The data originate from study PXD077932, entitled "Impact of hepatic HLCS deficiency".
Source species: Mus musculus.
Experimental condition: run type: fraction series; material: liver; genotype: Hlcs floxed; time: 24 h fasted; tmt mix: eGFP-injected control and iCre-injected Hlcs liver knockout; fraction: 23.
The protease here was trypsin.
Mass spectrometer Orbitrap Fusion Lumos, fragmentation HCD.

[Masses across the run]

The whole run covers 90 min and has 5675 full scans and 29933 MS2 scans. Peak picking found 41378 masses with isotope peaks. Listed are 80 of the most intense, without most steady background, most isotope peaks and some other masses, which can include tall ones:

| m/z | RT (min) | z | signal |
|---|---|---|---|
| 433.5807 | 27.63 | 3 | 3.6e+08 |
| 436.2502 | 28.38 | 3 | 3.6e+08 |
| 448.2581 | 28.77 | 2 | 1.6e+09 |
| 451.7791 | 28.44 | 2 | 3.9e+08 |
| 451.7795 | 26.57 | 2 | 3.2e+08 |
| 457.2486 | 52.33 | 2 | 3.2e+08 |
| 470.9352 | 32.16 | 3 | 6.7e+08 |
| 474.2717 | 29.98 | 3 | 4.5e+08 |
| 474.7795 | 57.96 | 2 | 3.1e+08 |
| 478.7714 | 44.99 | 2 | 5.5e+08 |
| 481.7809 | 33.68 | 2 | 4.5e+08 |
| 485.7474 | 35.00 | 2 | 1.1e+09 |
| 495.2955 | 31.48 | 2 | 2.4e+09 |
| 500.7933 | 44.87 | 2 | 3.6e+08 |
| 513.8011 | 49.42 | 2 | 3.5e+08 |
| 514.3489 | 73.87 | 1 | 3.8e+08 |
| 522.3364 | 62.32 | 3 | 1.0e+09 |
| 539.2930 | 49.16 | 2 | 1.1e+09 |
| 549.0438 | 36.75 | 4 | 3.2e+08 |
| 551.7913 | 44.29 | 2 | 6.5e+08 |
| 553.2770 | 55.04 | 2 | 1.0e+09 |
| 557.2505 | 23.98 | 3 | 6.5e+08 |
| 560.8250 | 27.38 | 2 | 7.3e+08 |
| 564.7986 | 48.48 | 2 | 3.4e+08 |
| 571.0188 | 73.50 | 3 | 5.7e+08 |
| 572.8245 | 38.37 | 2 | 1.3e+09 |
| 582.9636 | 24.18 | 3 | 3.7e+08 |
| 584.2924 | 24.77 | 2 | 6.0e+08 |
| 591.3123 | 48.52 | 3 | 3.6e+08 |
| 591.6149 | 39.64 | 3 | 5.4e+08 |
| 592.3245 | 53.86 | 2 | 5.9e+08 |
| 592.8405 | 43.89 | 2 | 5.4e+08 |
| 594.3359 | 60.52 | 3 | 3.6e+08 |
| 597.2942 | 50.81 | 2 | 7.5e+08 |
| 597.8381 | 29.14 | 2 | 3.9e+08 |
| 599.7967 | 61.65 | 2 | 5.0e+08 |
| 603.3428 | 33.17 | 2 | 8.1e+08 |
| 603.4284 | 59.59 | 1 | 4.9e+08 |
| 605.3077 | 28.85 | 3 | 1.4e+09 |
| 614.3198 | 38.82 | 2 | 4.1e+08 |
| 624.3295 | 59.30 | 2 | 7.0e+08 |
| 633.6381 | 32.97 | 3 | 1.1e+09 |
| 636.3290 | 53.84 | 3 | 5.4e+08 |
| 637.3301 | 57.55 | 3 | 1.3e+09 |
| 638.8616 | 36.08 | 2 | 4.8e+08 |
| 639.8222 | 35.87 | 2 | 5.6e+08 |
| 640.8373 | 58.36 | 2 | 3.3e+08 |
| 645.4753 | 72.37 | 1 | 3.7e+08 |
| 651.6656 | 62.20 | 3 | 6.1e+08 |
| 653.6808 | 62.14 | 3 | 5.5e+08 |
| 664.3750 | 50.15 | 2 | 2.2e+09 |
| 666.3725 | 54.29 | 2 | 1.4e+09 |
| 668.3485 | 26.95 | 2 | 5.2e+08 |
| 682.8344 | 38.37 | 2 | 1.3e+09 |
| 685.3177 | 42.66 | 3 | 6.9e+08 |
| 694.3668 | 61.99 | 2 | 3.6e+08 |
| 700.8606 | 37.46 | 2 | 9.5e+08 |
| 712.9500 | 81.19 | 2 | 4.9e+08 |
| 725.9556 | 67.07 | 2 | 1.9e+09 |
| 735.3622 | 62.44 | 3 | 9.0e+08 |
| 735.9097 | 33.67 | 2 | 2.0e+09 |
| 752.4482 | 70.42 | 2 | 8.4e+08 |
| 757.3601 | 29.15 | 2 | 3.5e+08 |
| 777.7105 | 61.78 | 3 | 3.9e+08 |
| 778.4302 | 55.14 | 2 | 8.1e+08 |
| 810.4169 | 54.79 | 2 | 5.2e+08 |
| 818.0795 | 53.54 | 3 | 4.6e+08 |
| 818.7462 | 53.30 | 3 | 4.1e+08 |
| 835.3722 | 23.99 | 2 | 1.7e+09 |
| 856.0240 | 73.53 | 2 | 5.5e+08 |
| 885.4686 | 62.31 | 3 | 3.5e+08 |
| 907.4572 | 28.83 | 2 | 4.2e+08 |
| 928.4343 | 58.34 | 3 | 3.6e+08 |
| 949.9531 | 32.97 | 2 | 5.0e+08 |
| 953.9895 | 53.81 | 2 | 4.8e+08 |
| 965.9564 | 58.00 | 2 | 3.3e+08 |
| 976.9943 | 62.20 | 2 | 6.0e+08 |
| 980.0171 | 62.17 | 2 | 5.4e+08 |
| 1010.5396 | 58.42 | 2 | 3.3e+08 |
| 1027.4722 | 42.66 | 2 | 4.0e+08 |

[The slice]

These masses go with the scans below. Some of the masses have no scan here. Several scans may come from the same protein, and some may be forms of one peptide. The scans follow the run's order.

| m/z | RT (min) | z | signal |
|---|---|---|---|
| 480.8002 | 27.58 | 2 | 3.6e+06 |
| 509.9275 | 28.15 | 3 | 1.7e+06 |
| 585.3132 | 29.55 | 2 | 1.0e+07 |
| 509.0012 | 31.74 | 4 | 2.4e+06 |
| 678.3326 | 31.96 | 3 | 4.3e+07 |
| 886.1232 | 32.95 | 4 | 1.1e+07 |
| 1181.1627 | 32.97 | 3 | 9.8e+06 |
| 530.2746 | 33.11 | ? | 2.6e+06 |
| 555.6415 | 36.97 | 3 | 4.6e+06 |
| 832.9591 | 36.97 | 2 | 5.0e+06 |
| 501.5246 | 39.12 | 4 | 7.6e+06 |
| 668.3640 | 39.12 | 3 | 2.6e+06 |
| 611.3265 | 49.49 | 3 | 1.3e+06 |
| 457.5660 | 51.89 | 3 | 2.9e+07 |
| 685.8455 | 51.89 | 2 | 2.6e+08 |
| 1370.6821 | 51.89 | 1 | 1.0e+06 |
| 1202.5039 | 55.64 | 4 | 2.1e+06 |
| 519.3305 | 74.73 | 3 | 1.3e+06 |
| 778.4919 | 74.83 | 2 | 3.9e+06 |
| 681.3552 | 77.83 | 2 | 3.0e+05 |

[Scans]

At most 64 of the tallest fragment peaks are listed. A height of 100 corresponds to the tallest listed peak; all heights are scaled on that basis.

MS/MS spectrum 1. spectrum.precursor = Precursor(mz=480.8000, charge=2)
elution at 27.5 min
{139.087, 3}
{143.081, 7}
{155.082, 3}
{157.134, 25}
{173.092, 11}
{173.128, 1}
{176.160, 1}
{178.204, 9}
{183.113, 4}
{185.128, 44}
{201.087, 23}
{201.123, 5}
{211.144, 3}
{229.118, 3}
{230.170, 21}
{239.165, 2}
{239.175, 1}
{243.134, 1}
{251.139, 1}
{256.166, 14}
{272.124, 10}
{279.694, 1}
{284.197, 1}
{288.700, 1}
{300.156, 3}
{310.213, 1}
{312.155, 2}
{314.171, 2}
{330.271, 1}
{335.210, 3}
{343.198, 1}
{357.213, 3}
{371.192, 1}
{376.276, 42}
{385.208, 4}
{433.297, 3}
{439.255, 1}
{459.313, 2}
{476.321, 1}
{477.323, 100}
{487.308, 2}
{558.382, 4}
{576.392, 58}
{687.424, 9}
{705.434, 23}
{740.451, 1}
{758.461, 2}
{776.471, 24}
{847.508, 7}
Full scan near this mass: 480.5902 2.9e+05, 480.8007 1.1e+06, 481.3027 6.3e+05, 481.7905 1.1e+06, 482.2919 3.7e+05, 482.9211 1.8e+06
Proposed sequence: LAAEVTK(+229.16) (prob. 0.99)
Interpreted peaks:
y_1: 376.276
y_2: 477.323
y_3: 576.392
y_4: 705.434
y_5: 776.471
y_6: 847.508
b_2: 185.128
b_3: 256.166
b_4: 385.208
y_2-H2O: 459.313
y_3-H2O: 558.382
y_4-H2O: 687.424
y_5-H2O: 758.461
a_2: 157.134
a_4: 357.213
AA internal: 143.081
AE-CO internal: 173.092
VT-CO internal: 173.128
VT-H2O internal: 183.113
AE internal: 201.087
VT internal: 201.123
EV internal: 229.118
AAE internal: 272.124
AEV internal: 300.156
AAEV internal: 371.192
intact tag: 230.170

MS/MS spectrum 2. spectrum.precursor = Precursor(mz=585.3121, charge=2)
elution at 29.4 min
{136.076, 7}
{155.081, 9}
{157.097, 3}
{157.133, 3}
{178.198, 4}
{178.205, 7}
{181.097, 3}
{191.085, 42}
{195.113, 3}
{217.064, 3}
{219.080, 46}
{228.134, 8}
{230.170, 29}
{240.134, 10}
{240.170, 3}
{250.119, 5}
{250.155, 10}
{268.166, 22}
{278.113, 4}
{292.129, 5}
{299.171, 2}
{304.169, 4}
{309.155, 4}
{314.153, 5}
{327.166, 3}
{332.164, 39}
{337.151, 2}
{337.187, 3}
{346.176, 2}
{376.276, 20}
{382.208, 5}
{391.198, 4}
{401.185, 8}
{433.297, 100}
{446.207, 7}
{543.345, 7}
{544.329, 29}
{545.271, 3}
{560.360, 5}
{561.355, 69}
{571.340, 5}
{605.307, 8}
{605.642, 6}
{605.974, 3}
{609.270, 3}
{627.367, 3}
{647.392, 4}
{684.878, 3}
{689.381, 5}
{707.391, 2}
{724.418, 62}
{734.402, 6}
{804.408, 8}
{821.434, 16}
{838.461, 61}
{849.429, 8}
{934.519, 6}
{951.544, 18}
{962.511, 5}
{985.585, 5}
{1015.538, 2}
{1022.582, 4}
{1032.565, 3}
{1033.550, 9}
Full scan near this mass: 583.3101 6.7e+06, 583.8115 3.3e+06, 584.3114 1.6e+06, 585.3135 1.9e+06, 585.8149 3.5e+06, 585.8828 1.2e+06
Proposed sequence: M(+15.99)ALNYQGK(+229.16) (prob. 0.99)
Interpreted peaks:
y_1: 376.276
y_2: 433.297
y_3: 561.355
y_4: 724.418
y_5: 838.461
y_6: 951.544
y_7: 1022.582
b_2: 219.080
b_3: 332.164
b_4: 446.207
b_5: 609.270
y_3-H2O: 543.345
y_3-NH3: 544.329
y_4-NH3: 707.391
y_5-NH3: 821.434
y_6-NH3: 934.519
b_2-CH4SO: 155.081
b_3-CH4SO: 268.166
b_3-H2O: 314.153
b_4-CH4SO: 382.208
b_5-CH4SO: 545.271
a_2: 191.085
a_3: 304.169
LN internal: 228.134
NY-CO internal: 250.119
NY internal: 278.113
YQ internal: 292.129
ALN internal: 299.171
LNY internal: 391.198
immonium Y: 136.076
intact tag: 230.170

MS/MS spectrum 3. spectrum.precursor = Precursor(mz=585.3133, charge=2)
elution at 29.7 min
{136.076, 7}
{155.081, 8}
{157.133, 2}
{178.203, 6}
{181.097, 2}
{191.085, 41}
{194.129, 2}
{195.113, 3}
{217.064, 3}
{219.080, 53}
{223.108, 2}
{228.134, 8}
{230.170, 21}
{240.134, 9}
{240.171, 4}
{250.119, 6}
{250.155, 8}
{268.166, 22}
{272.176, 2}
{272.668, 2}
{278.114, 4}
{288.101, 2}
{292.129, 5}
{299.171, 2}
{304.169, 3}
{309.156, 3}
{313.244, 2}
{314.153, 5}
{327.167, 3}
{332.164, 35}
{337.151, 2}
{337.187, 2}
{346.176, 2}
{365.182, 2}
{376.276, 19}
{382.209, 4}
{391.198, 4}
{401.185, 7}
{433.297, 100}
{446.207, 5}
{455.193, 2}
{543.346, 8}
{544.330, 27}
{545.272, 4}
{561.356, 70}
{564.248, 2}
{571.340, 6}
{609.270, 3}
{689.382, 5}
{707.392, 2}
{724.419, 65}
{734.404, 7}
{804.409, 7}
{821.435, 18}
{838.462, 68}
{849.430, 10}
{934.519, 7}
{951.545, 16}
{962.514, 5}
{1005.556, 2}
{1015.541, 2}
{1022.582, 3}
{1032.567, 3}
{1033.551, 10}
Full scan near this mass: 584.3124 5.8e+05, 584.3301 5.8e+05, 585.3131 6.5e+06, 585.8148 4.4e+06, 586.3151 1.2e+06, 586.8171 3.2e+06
Same precursor as scan 2 and at about the same time. Recurring here: scan 2's b_5, y_1, y_2, y_3, y_4, y_5, y_6 and y_7.
Proposed sequence: M(+15.99)ALNYQGK(+229.16) (prob. 0.99)
Interpreted peaks:
y_1: 376.276
y_2: 433.297
y_3: 561.356
y_4: 724.419
y_5: 838.462
y_6: 951.545
y_7: 1022.582
b_2: 219.080
b_3: 332.164
b_4: 446.207
b_5: 609.270
y_3-H2O: 543.346
y_3-NH3: 544.330
y_4-NH3: 707.392
y_5-NH3: 821.435
y_6-NH3: 934.519
y_7-NH3: 1005.556
b_2-CH4SO: 155.081
b_3-CH4SO: 268.166
b_3-H2O: 314.153
b_4-CH4SO: 382.209
b_5-CH4SO: 545.272
a_2: 191.085
a_3: 304.169
LN internal: 228.134
NY-CO internal: 250.119
NY internal: 278.114
YQ internal: 292.129
ALN internal: 299.171
LNY internal: 391.198
immonium Y: 136.076
intact tag: 230.170

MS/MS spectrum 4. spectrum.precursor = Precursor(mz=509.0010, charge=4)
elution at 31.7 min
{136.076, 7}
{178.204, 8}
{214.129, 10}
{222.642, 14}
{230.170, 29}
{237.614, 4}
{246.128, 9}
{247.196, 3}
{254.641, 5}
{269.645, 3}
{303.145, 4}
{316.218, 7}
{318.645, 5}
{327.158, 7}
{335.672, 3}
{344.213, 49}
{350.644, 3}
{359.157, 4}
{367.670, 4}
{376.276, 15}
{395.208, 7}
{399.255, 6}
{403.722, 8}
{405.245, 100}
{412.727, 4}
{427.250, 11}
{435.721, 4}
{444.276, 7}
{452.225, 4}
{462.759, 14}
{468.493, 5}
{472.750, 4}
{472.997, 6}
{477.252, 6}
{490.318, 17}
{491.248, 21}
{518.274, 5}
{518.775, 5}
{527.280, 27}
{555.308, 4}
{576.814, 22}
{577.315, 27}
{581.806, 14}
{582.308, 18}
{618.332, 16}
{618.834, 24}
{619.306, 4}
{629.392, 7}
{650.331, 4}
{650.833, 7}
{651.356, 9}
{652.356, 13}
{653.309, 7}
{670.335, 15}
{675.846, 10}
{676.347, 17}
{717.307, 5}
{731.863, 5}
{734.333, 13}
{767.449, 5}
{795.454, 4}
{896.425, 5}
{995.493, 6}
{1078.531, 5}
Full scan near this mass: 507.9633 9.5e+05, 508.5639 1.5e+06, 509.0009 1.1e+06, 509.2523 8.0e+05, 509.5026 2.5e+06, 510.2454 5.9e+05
Proposed sequence: (+229.16)-NM(+15.99)QDM(+15.99)VEDYRNK(+229.16) (prob. 0.99)
Interpreted peaks:
y_1: 376.276
y_2: 490.318
y_4(2+): 405.245
y_5(2+): 462.759
y_6(2+): 527.280
y_7(2+): 576.814
y_8(2+): 650.331
b_1: 344.213
b_2: 491.248
b_3: 619.306
b_4: 734.333
y_3-NH3: 629.392
y_6-H2O(2+): 518.274
y_8-CH4SO(2+): 618.332
b_2-CH4SO: 427.250
b_3-CH4SO: 555.308
b_4-CH4SO: 670.335
b_4-NH3: 717.307
a_1: 316.218
immonium Y: 136.076
intact tag: 230.170
y_6-H2O(2+)+i: 518.775
y_7(2+)+i: 577.315
y_8-CH4SO(2+)+i: 618.834

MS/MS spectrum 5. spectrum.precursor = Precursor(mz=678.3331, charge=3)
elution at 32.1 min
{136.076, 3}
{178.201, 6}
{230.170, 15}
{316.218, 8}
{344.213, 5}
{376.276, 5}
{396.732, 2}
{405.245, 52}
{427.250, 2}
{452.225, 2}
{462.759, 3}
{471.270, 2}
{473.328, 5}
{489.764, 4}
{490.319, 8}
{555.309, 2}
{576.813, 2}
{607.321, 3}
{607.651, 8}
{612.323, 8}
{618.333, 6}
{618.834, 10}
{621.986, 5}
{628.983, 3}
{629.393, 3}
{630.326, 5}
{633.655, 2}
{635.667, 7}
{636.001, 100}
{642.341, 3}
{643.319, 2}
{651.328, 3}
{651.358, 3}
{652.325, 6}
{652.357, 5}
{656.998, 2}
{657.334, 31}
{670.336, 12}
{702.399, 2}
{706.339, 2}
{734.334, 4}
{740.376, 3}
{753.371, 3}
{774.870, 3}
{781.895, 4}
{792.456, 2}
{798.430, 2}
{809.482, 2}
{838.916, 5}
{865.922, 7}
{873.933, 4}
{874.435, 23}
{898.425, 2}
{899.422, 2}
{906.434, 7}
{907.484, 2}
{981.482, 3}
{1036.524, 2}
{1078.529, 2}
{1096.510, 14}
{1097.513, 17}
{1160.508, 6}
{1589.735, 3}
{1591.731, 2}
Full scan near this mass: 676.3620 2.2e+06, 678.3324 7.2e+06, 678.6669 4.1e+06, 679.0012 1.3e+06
Same neutral mass as scan 4, at another charge and at about the same time. The peaks in common include that scan's b_1, b_4, y_1, y_2, y_4(2+), y_5(2+) and y_7(2+).
Proposed sequence: (+229.16)-NM(+15.99)QDM(+15.99)VEDYRNK(+229.16) (prob. 0.99)
Interpreted peaks:
y_1: 376.276
y_2: 490.319
y_4: 809.482
y_4(2+): 405.245
y_5(2+): 462.759
y_7(2+): 576.813
b_1: 344.213
b_4: 734.334
y_3-NH3: 629.393
y_4-NH3: 792.456
y_4-NH3(2+): 396.732
y_5-NH3: 907.484
y_6-NH3: 1036.524
b_2-CH4SO: 427.250
b_3-CH4SO: 555.309
b_4-CH4SO: 670.336
b_8-CH4SO: 1160.508
a_1: 316.218
a_4: 706.339
p-CH4SO(3+): 656.998
immonium Y: 136.076
intact tag: 230.170

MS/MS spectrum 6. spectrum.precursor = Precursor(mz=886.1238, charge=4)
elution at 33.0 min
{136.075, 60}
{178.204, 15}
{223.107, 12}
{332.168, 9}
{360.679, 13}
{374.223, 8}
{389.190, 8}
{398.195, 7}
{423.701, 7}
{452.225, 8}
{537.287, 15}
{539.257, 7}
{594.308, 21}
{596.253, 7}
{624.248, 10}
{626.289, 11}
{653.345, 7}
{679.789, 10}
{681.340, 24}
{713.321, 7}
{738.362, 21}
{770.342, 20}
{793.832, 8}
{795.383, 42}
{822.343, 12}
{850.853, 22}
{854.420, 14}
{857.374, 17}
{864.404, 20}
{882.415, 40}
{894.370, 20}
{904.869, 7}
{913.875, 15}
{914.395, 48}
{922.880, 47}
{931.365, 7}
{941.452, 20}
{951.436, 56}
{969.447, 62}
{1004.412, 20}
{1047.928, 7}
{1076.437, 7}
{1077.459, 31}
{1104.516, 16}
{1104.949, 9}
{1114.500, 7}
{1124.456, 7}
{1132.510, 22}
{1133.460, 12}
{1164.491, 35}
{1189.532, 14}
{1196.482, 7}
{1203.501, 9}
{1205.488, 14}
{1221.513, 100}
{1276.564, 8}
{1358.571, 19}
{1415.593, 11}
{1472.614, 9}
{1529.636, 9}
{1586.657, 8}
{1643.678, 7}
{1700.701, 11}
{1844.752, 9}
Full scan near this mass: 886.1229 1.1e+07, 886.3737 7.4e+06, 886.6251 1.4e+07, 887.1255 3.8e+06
Proposed sequence: (+229.16)-GSYGSGGSSYGSGGGSYGSGGGGGGHGSYGSGSSSGGYR (prob. 0.99)
Interpreted peaks:
y_4: 452.225
y_5: 539.257
y_6: 626.289
y_7: 713.321
y_8: 770.342
y_9: 857.374
y_10: 914.395
y_11: 1077.459
y_12: 1164.491
y_13: 1221.513
y_14: 1358.571
y_14(2+): 679.789
y_15: 1415.593
y_16: 1472.614
y_17: 1529.636
y_18: 1586.657
y_18(2+): 793.832
y_19: 1643.678
y_19(2+): 822.343
y_20: 1700.701
y_20(2+): 850.853
y_21(2+): 894.370
y_22: 1844.752
y_22(2+): 922.880
y_23(2+): 1004.412
y_24(2+): 1047.928
y_25(2+): 1076.437
y_26(2+): 1104.949
y_27(2+): 1133.460
y_29(2+): 1205.488
b_2: 374.223
b_3: 537.287
b_4: 594.308
b_5: 681.340
b_6: 738.362
b_7: 795.383
b_8: 882.415
b_9: 969.447
b_10: 1132.510
b_11: 1189.532
b_12: 1276.564
y_13-H2O: 1203.501
y_22-H2O(2+): 913.875
y_27-H2O(2+): 1124.456
y_29-H2O(2+): 1196.482
b_8-H2O: 864.404
b_9-H2O: 951.436
b_10-H2O: 1114.500
a_5: 653.345
a_8: 854.420
a_9: 941.452
a_10: 1104.516
immonium Y: 136.075

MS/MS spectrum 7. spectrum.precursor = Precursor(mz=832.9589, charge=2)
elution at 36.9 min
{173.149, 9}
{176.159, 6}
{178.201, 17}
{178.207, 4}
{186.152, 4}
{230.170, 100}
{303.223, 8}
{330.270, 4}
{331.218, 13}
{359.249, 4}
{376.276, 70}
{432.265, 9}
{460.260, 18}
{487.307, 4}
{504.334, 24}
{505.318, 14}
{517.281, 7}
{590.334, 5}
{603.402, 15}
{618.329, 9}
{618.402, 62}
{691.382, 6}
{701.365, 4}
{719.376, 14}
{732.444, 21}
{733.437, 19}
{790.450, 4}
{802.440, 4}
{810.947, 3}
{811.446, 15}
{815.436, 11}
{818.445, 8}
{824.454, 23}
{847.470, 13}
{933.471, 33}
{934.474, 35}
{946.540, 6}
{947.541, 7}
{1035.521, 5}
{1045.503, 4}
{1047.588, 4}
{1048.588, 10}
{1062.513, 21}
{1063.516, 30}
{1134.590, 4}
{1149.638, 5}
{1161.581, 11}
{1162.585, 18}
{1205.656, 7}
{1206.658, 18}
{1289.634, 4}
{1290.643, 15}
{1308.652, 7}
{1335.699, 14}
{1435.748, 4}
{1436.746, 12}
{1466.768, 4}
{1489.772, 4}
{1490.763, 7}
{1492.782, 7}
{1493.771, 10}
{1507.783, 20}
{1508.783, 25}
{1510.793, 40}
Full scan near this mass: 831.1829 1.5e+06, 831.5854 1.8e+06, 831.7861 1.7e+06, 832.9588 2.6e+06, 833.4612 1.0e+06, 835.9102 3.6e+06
Proposed sequence: (+229.16)-TEGTTVDEVQK(+229.16) (prob. 0.99)
Interpreted peaks:
y_1: 376.276
y_2: 504.334
y_3: 603.402
y_4: 732.444
y_5: 847.470
y_6: 946.540
y_7: 1047.588
y_9: 1205.656
b_1: 331.218
b_2: 460.260
b_3: 517.281
b_4: 618.329
b_5: 719.376
b_6: 818.445
b_7: 933.471
b_8: 1062.513
b_9: 1161.581
b_10: 1289.634
y_1-NH3: 359.249
y_2-NH3: 487.307
b_5-H2O: 701.365
a_1: 303.223
a_2: 432.265
a_4: 590.334
a_5: 691.382
a_6: 790.450
intact tag: 230.170
b_7+i: 934.474
y_6+i: 947.541

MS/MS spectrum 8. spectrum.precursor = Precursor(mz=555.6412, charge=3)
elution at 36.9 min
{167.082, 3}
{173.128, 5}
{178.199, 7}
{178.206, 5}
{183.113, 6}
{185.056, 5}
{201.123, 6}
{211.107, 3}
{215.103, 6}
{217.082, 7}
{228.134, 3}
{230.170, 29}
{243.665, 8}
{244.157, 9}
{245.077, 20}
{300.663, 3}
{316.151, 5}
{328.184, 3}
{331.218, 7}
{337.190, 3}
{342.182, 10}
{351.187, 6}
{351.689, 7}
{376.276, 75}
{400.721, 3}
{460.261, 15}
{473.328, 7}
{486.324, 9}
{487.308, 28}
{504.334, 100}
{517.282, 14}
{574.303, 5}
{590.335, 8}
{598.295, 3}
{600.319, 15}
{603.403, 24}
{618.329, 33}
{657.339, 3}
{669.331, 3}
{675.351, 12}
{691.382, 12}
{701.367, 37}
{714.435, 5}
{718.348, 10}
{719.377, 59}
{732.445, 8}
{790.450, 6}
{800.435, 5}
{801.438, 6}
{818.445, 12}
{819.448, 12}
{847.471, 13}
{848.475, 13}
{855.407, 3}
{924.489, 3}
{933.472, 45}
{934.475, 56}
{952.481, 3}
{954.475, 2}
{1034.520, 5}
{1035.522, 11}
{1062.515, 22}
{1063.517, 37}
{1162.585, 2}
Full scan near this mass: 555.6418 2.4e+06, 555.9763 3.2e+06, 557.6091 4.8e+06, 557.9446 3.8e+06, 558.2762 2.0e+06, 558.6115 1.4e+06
The same neutral mass as scan 7, in a different charge state and at about the same time. Recurring here: scan 7's b_6, b_7, b_8, y_1, y_2, y_3, y_4 and y_5.
Proposed sequence: (+229.16)-TEGTTVDEVQK(+229.16) (prob. 0.99)
Interpreted peaks:
y_1: 376.276
y_2: 504.334
y_3: 603.403
y_4: 732.445
y_5: 847.471
b_1: 331.218
b_2: 460.261
b_3: 517.282
b_4: 618.329
b_5: 719.377
b_6: 818.445
b_7: 933.472
b_8: 1062.515
y_2-H2O: 486.324
y_2-NH3: 487.308
y_2-NH3(2+): 244.157
y_4-H2O: 714.435
b_4-H2O: 600.319
b_5-H2O: 701.367
b_6-H2O: 800.435
a_4: 590.335
a_5: 691.382
a_6: 790.450
a_8: 1034.520
TV-CO internal: 173.128
TV-H2O internal: 183.113
TV internal: 201.123
VD internal: 215.103
DE-CO internal: 217.082
VQ internal: 228.134
DE internal: 245.077
TVD internal: 316.151
intact tag: 230.170
b_6+i: 819.448
y_5+i: 848.475

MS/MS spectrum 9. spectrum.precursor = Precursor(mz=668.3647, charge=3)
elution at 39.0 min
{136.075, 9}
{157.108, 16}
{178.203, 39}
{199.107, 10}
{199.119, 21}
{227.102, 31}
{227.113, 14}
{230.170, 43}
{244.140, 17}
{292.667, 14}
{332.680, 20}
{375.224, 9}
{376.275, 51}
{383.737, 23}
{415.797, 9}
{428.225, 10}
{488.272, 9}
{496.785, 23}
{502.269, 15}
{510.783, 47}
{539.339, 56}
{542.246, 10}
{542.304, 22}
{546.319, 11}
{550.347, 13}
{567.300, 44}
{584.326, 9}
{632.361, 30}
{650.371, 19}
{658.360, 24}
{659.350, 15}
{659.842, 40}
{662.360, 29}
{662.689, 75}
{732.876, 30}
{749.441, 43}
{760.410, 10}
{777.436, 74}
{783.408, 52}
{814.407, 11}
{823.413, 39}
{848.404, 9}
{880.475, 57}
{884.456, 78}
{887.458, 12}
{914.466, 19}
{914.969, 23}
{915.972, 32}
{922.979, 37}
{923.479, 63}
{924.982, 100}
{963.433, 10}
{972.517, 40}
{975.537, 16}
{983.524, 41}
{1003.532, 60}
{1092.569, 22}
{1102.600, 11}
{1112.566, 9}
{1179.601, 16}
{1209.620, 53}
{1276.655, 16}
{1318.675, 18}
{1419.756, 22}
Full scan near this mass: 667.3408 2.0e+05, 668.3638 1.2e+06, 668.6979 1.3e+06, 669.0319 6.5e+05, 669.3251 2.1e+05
Proposed sequence: RSPSRPLPEVTDEYK(+229.16) (prob. 0.99)
Interpreted peaks:
y_1: 376.275
y_2: 539.339
y_4: 783.408
y_5: 884.456
y_6: 983.524
y_7: 1112.566
y_8: 1209.620
y_10: 1419.756
y_13(2+): 880.475
b_2: 244.140
b_4: 428.225
b_5: 584.326
b_5(2+): 292.667
b_9(2+): 510.783
b_13(2+): 732.876
b_14(2+): 814.407
y_3-H2O: 650.371
b_2-NH3: 227.113
b_5-NH3: 567.300
b_6-NH3(2+): 332.680
b_7-NH3: 777.436
b_9-NH3: 1003.532
b_9-NH3(2+): 502.269
b_10-NH3: 1102.600
b_12-NH3: 1318.675
b_12-H2O(2+): 659.350
b_12-NH3(2+): 659.842
p-H2O(3+): 662.360
p-NH3(3+): 662.689
PE-CO internal: 199.107
PE internal: 227.102
PEVTD internal: 542.246
immonium Y: 136.075
intact tag: 230.170

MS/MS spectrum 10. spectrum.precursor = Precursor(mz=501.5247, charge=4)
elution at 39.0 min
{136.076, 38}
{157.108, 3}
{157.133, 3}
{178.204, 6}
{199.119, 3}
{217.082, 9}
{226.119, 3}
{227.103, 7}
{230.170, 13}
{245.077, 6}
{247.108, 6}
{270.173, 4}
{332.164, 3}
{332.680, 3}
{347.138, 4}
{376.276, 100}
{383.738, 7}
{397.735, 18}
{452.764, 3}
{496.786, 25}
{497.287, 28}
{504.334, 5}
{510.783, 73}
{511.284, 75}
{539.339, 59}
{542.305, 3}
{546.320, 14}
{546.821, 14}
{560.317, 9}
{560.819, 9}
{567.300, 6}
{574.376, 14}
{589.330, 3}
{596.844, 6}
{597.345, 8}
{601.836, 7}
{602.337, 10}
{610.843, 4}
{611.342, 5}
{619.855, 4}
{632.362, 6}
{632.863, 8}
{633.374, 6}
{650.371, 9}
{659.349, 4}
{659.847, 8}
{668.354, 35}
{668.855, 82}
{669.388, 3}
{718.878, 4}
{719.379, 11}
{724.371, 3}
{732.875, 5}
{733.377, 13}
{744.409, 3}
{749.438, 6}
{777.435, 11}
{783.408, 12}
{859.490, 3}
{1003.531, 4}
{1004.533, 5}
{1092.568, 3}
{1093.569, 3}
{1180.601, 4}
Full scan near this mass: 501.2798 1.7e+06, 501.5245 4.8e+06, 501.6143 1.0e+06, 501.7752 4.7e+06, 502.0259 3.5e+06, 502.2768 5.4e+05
The same neutral mass as scan 9, at another charge and at about the same time. Shared peaks include that scan's b_9(2+), b_13(2+), y_1, y_2 and y_4.
Proposed sequence: RSPSRPLPEVTDEYK(+229.16) (prob. 0.99)
Interpreted peaks:
y_1: 376.276
y_2: 539.339
y_2(2+): 270.173
y_4: 783.408
b_7(2+): 397.735
b_9(2+): 510.783
b_10(2+): 560.317
b_11(2+): 610.843
b_12(2+): 668.354
b_13(2+): 732.875
y_3-H2O: 650.371
b_5-NH3: 567.300
b_6-NH3(2+): 332.680
b_7-NH3: 777.435
b_9-NH3: 1003.531
b_11-H2O(2+): 601.836
b_12-H2O(2+): 659.349
b_12-NH3(2+): 659.847
TD internal: 217.082
PE internal: 227.103
DE internal: 245.077
immonium Y: 136.076
intact tag: 230.170
b_9(2+)+i: 511.284
b_10(2+)+i: 560.819
b_11-H2O(2+)+i: 602.337
b_11(2+)+i: 611.342
b_9-NH3+i: 1004.533

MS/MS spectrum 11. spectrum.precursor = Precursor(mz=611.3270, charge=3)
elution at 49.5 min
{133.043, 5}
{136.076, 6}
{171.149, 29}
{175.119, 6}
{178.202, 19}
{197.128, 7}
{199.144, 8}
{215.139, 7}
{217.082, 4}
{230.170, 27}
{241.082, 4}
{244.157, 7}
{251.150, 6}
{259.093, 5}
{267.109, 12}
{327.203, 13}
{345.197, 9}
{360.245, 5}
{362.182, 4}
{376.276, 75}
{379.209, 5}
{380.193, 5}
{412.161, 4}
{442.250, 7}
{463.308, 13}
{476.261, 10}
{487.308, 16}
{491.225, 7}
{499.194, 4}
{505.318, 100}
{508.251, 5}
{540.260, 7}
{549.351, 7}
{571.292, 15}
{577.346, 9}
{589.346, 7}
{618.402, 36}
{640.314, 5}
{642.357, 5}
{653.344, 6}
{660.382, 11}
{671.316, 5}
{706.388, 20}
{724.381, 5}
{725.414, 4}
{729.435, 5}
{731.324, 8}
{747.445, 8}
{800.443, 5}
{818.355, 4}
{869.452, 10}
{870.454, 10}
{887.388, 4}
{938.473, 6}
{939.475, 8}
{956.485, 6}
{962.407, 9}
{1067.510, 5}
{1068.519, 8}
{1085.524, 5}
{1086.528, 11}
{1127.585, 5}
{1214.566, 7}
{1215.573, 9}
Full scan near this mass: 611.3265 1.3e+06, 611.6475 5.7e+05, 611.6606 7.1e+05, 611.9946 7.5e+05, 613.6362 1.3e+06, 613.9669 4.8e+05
Proposed sequence: VVQLHEYSEELEK(+229.16) (prob. 0.99)
Interpreted peaks:
y_1: 376.276
y_2: 505.318
y_3: 618.402
y_4: 747.445
b_2: 199.144
b_3: 327.203
b_5: 577.346
b_6: 706.388
b_7: 869.452
b_8: 956.485
b_9: 1085.524
b_10: 1214.566
y_2-H2O: 487.308
y_2-H2O(2+): 244.157
y_4-H2O: 729.435
b_8-H2O: 938.473
b_9-H2O: 1067.510
a_2: 171.149
a_5: 549.351
SE internal: 217.082
EE-H2O internal: 241.082
LH internal: 251.150
EE internal: 259.093
HE internal: 267.109
LHE-H2O internal: 362.182
QLH internal: 379.209
LHE internal: 380.193
QLHE internal: 508.251
immonium Y: 136.076
intact tag: 230.170
b_7+i: 870.454
b_10+i: 1215.573

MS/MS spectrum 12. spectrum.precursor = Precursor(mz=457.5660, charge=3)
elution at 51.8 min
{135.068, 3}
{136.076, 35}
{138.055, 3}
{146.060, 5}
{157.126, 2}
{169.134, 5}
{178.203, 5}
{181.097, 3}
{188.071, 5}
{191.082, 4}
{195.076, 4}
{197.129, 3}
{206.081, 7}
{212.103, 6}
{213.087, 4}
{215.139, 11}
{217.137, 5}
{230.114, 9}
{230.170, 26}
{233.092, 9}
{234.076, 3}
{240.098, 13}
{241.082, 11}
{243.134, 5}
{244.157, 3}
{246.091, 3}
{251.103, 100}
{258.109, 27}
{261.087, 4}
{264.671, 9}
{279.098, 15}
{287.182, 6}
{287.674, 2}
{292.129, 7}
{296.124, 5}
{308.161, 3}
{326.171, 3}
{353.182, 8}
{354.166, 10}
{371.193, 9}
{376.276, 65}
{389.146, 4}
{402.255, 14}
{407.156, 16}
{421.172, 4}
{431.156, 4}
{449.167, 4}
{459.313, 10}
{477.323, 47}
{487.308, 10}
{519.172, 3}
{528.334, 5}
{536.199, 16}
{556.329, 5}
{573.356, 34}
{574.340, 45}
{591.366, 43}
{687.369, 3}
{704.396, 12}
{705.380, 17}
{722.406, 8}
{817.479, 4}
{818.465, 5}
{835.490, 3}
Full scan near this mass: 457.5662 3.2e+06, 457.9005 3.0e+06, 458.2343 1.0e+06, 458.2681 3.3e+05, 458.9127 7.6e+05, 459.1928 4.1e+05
Proposed sequence: DYQELMNTK(+229.16) (prob. 0.99)
Interpreted peaks:
y_1: 376.276
y_2: 477.323
y_3: 591.366
y_4: 722.406
y_5: 835.490
b_2: 279.098
b_3: 407.156
b_4: 536.199
y_2-H2O: 459.313
y_3-H2O: 573.356
y_3-NH3: 574.340
y_3-H2O(2+): 287.182
y_3-NH3(2+): 287.674
y_4-H2O: 704.396
y_4-NH3: 705.380
y_5-H2O: 817.479
y_5-NH3: 818.465
b_2-H2O: 261.087
b_3-H2O: 389.146
b_4-NH3: 519.172
a_2: 251.103
EL-CO internal: 215.139
QE-CO internal: 230.114
QE-H2O internal: 240.098
EL internal: 243.134
MN internal: 246.091
QE internal: 258.109
YQ internal: 292.129
QEL-H2O internal: 353.182
QEL internal: 371.193
YQE internal: 421.172
immonium Y: 136.076
intact tag: 230.170

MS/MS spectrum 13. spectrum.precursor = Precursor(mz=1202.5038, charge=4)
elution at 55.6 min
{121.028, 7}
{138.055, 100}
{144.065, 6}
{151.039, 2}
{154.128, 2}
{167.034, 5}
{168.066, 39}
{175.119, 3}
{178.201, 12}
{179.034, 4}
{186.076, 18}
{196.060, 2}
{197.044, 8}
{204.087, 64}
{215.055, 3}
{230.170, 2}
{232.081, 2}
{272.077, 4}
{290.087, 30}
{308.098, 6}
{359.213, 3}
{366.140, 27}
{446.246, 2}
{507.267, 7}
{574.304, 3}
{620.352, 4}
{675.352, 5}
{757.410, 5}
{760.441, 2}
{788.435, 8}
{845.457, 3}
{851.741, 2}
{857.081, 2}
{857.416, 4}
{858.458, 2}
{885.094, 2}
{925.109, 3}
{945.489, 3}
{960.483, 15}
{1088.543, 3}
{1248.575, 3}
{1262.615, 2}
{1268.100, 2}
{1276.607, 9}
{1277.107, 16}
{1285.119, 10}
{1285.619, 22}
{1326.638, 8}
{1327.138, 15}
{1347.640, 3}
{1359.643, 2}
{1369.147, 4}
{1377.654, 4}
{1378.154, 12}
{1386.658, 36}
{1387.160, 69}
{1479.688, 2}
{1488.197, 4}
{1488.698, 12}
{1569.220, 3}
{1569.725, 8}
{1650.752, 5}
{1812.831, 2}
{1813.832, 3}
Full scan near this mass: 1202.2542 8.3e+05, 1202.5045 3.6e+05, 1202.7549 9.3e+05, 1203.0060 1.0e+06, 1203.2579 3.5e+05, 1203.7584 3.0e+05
Proposed sequence: (+229.16)-ESQTIGDQC(+57.02)VYN(+2236.76)STHLGFQR at M+1 (prob. 0.90)
Interpreted peaks:
y_1: 175.119
y_4: 507.267
y_5: 620.352
y_6: 757.410
y_7: 858.458
y_8: 945.489
b_1: 359.213
b_2: 446.246
b_3: 574.304
b_4: 675.352
b_5: 788.435
b_6: 845.457
b_7: 960.483
b_8: 1088.543
b_9: 1248.575
b_10: 1347.640
b_14: 1812.831
a_5: 760.441
oxonium HexNAc fragment: 138.055
oxonium HexNAc fragment: 144.065
oxonium HexNAc-2H2O: 168.066
oxonium HexNAc-H2O: 186.076
oxonium HexNAc: 204.087
oxonium NeuGc-H2O: 290.087
oxonium NeuGc: 308.098
oxonium HexHexNAc: 366.140
Y0(3+): 857.081
Y0(2+): 1285.119
Y1(2+): 1386.658
Y2(2+): 1488.197
Y3(2+): 1569.220
intact tag: 230.170
Y0(3+)+i: 857.416
Y0(2+)+i: 1285.619
Y1(2+)+i: 1387.160
Y2(2+)+i: 1488.698
Y3(2+)+i: 1569.725
b_14+i: 1813.832

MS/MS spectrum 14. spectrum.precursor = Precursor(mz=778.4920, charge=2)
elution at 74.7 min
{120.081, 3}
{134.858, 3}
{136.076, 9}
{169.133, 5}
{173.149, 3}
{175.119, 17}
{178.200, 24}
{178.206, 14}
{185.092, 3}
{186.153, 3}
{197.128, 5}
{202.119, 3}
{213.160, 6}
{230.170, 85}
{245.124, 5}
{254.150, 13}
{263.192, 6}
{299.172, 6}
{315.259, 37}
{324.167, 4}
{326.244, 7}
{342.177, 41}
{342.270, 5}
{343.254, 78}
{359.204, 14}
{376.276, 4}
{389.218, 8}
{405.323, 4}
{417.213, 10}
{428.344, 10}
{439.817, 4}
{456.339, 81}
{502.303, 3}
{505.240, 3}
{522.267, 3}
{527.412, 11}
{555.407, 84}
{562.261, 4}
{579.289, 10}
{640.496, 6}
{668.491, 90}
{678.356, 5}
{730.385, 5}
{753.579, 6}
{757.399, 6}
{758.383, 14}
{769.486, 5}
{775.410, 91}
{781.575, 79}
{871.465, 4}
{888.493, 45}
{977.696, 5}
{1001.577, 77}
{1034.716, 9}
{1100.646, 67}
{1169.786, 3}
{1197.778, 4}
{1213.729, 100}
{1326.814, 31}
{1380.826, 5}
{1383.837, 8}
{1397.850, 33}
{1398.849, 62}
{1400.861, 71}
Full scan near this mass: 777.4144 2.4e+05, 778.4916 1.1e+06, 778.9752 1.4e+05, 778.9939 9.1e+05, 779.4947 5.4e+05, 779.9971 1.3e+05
Proposed sequence: (+229.16)-LLVLLPVGYPSR (prob. 0.99)
Interpreted peaks:
y_1: 175.119
y_3: 359.204
y_4: 522.267
y_5: 579.289
y_6: 678.356
y_7: 775.410
y_8: 888.493
y_9: 1001.577
y_10: 1100.646
y_11: 1213.729
b_1: 343.254
b_2: 456.339
b_3: 555.407
b_4: 668.491
b_5: 781.575
b_7: 977.696
b_8: 1034.716
b_9: 1197.778
y_2-NH3: 245.124
y_3-NH3: 342.177
y_4-NH3: 505.240
y_5-NH3: 562.261
y_7-H2O: 757.399
y_7-NH3: 758.383
y_8-NH3: 871.465
a_1: 315.259
a_2: 428.344
a_3: 527.412
a_4: 640.496
a_5: 753.579
a_9: 1169.786
p-H2O(2+): 769.486
PV-CO internal: 169.133
PS internal: 185.092
PV internal: 197.128
LV internal: 213.160
PVG internal: 254.150
LVL internal: 326.244
PVGY internal: 417.213
immonium Y: 136.076
intact tag: 230.170

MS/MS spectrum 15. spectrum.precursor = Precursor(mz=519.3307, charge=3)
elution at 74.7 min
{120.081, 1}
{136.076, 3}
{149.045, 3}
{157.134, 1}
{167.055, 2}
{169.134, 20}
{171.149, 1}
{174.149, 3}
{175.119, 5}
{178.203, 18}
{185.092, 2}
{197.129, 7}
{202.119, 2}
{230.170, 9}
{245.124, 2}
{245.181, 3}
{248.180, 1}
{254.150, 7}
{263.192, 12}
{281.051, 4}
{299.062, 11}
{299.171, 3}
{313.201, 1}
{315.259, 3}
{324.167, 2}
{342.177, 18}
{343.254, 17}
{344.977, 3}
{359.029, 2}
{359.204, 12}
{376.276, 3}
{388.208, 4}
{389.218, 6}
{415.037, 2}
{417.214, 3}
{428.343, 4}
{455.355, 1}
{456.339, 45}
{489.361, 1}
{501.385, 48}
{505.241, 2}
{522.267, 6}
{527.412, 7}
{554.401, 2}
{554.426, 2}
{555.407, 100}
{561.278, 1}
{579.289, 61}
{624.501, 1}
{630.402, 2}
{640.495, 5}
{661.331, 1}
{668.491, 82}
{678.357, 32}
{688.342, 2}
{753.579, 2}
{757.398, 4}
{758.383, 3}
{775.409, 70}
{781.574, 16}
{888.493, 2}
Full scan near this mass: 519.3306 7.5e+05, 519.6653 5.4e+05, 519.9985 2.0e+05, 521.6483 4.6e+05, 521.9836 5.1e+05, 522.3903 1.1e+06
Same neutral mass as scan 14, at another charge and at about the same time. The peaks in common include scan 14's b_5, y_1, y_3, y_4, y_5, y_6, y_7 and y_8.
Proposed sequence: (+229.16)-LLVLLPVGYPSR (prob. 0.99)
Interpreted peaks:
y_1: 175.119
y_3: 359.204
y_4: 522.267
y_5: 579.289
y_6: 678.357
y_7: 775.409
y_7(2+): 388.208
y_8: 888.493
b_1: 343.254
b_2: 456.339
b_3: 555.407
b_4: 668.491
b_5: 781.574
y_2-NH3: 245.124
y_3-NH3: 342.177
y_4-NH3: 505.241
y_5-H2O: 561.278
y_6-NH3: 661.331
y_7-H2O: 757.398
y_7-NH3: 758.383
a_1: 315.259
a_2: 428.343
a_3: 527.412
a_4: 640.495
a_5: 753.579
PV-CO internal: 169.134
PS internal: 185.092
PV internal: 197.129
PVG internal: 254.150
PVGY internal: 417.214
immonium Y: 136.076
intact tag: 230.170

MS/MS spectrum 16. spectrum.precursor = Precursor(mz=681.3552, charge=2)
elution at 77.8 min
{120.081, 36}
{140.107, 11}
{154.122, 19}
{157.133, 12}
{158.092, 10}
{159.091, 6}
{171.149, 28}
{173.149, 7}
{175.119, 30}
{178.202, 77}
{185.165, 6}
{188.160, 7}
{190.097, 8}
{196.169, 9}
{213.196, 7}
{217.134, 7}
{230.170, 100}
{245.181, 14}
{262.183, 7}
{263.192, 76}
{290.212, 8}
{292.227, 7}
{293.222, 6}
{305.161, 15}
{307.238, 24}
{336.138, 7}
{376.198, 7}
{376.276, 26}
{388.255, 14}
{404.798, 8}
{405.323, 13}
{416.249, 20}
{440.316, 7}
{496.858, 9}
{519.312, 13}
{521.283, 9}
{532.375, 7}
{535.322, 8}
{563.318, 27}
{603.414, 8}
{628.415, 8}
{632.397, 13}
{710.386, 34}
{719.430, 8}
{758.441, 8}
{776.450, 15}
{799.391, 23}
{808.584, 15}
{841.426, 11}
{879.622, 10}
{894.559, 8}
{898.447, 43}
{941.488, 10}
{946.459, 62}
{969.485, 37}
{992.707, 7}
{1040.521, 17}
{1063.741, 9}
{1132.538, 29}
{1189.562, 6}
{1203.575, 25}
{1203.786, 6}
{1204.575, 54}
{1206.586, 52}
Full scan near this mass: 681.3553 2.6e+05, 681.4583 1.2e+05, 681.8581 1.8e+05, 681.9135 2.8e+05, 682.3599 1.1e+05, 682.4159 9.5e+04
Proposed sequence: (+229.16)-WFFMGAAFR (prob. 0.99)
Interpreted peaks:
y_1: 175.119
y_5: 521.283
y_7: 799.391
y_8: 946.459
b_1: 416.249
b_2: 563.318
b_3: 710.386
b_4: 841.426
b_5: 898.447
b_6: 969.485
b_7: 1040.521
y_1-NH3: 158.092
y_2-NH3: 305.161
y_3-NH3: 376.198
a_1: 388.255
a_2: 535.322
a_6: 941.488
FMG internal: 336.138
immonium F: 120.081
immonium W: 159.091
intact tag: 230.170

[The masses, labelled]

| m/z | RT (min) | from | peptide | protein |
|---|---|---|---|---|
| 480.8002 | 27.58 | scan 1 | LAAEVTK(+229.16) | Yars2 |
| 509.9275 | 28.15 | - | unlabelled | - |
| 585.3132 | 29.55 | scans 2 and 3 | M(+15.99)ALNYQGK(+229.16) | Atp11c |
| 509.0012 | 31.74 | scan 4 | (+229.16)-NM(+15.99)QDM(+15.99)VEDYRNK(+229.16) | KRT1 of Homo sapiens (or a close relative), a contaminant |
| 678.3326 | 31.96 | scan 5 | (+229.16)-NM(+15.99)QDM(+15.99)VEDYRNK(+229.16) | KRT1 of Homo sapiens (or a close relative), a contaminant |
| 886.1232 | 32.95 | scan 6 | (+229.16)-GSYGSGGSSYGSGGGSYGSGGGGGGHGSYGSGSSSGGYR | KRT1 of Homo sapiens (or a close relative), a contaminant |
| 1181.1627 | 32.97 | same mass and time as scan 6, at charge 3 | (+229.16)-GSYGSGGSSYGSGGGSYGSGGGGGGHGSYGSGSSSGGYR | KRT1 of Homo sapiens (or a close relative), a contaminant |
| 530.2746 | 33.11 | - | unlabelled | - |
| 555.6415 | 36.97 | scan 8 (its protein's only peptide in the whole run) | (+229.16)-TEGTTVDEVQK(+229.16) | C8a (rests on one peptide) |
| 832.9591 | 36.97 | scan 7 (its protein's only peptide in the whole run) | (+229.16)-TEGTTVDEVQK(+229.16) | C8a (rests on one peptide) |
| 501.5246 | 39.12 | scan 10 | RSPSRPLPEVTDEYK(+229.16) | Ssb |
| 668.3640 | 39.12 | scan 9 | RSPSRPLPEVTDEYK(+229.16) | Ssb |
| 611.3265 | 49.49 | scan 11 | VVQLHEYSEELEK(+229.16) | Smc1a |
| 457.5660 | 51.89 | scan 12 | DYQELMNTK(+229.16) | KRT1 of Homo sapiens (or a close relative), a contaminant |
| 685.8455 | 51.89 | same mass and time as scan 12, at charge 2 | DYQELMNTK(+229.16) | KRT1 of Homo sapiens (or a close relative), a contaminant |
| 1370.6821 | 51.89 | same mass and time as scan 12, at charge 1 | DYQELMNTK(+229.16) | KRT1 of Homo sapiens (or a close relative), a contaminant |
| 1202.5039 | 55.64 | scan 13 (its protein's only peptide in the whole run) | (+229.16)-ESQTIGDQC(+57.02)VYN(+2236.76)STHLGFQR at M+1 | Orm1 (rests on one peptide) |
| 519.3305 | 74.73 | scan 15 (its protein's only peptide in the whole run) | (+229.16)-LLVLLPVGYPSR | Iyd (rests on one peptide) |
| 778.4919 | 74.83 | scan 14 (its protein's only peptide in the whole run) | (+229.16)-LLVLLPVGYPSR | Iyd (rests on one peptide) |
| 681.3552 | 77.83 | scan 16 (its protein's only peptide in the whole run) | (+229.16)-WFFMGAAFR | Orm1 (rests on one peptide) |

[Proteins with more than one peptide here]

- Scans 4, 5, 6 and 12: 3 peptides of Keratin, type II cytoskeletal 1 (KRT1, P04264, Homo sapiens), a common contaminant. These scans cover residues 258-269, 464-472 and 550-588 of its 644 residues.
- Scans 13 and 16: 2 peptides of Alpha-1-acid glycoprotein 1 (Orm1, Q60590). These scans cover residues 44-52 and 83-102 of its 207 residues.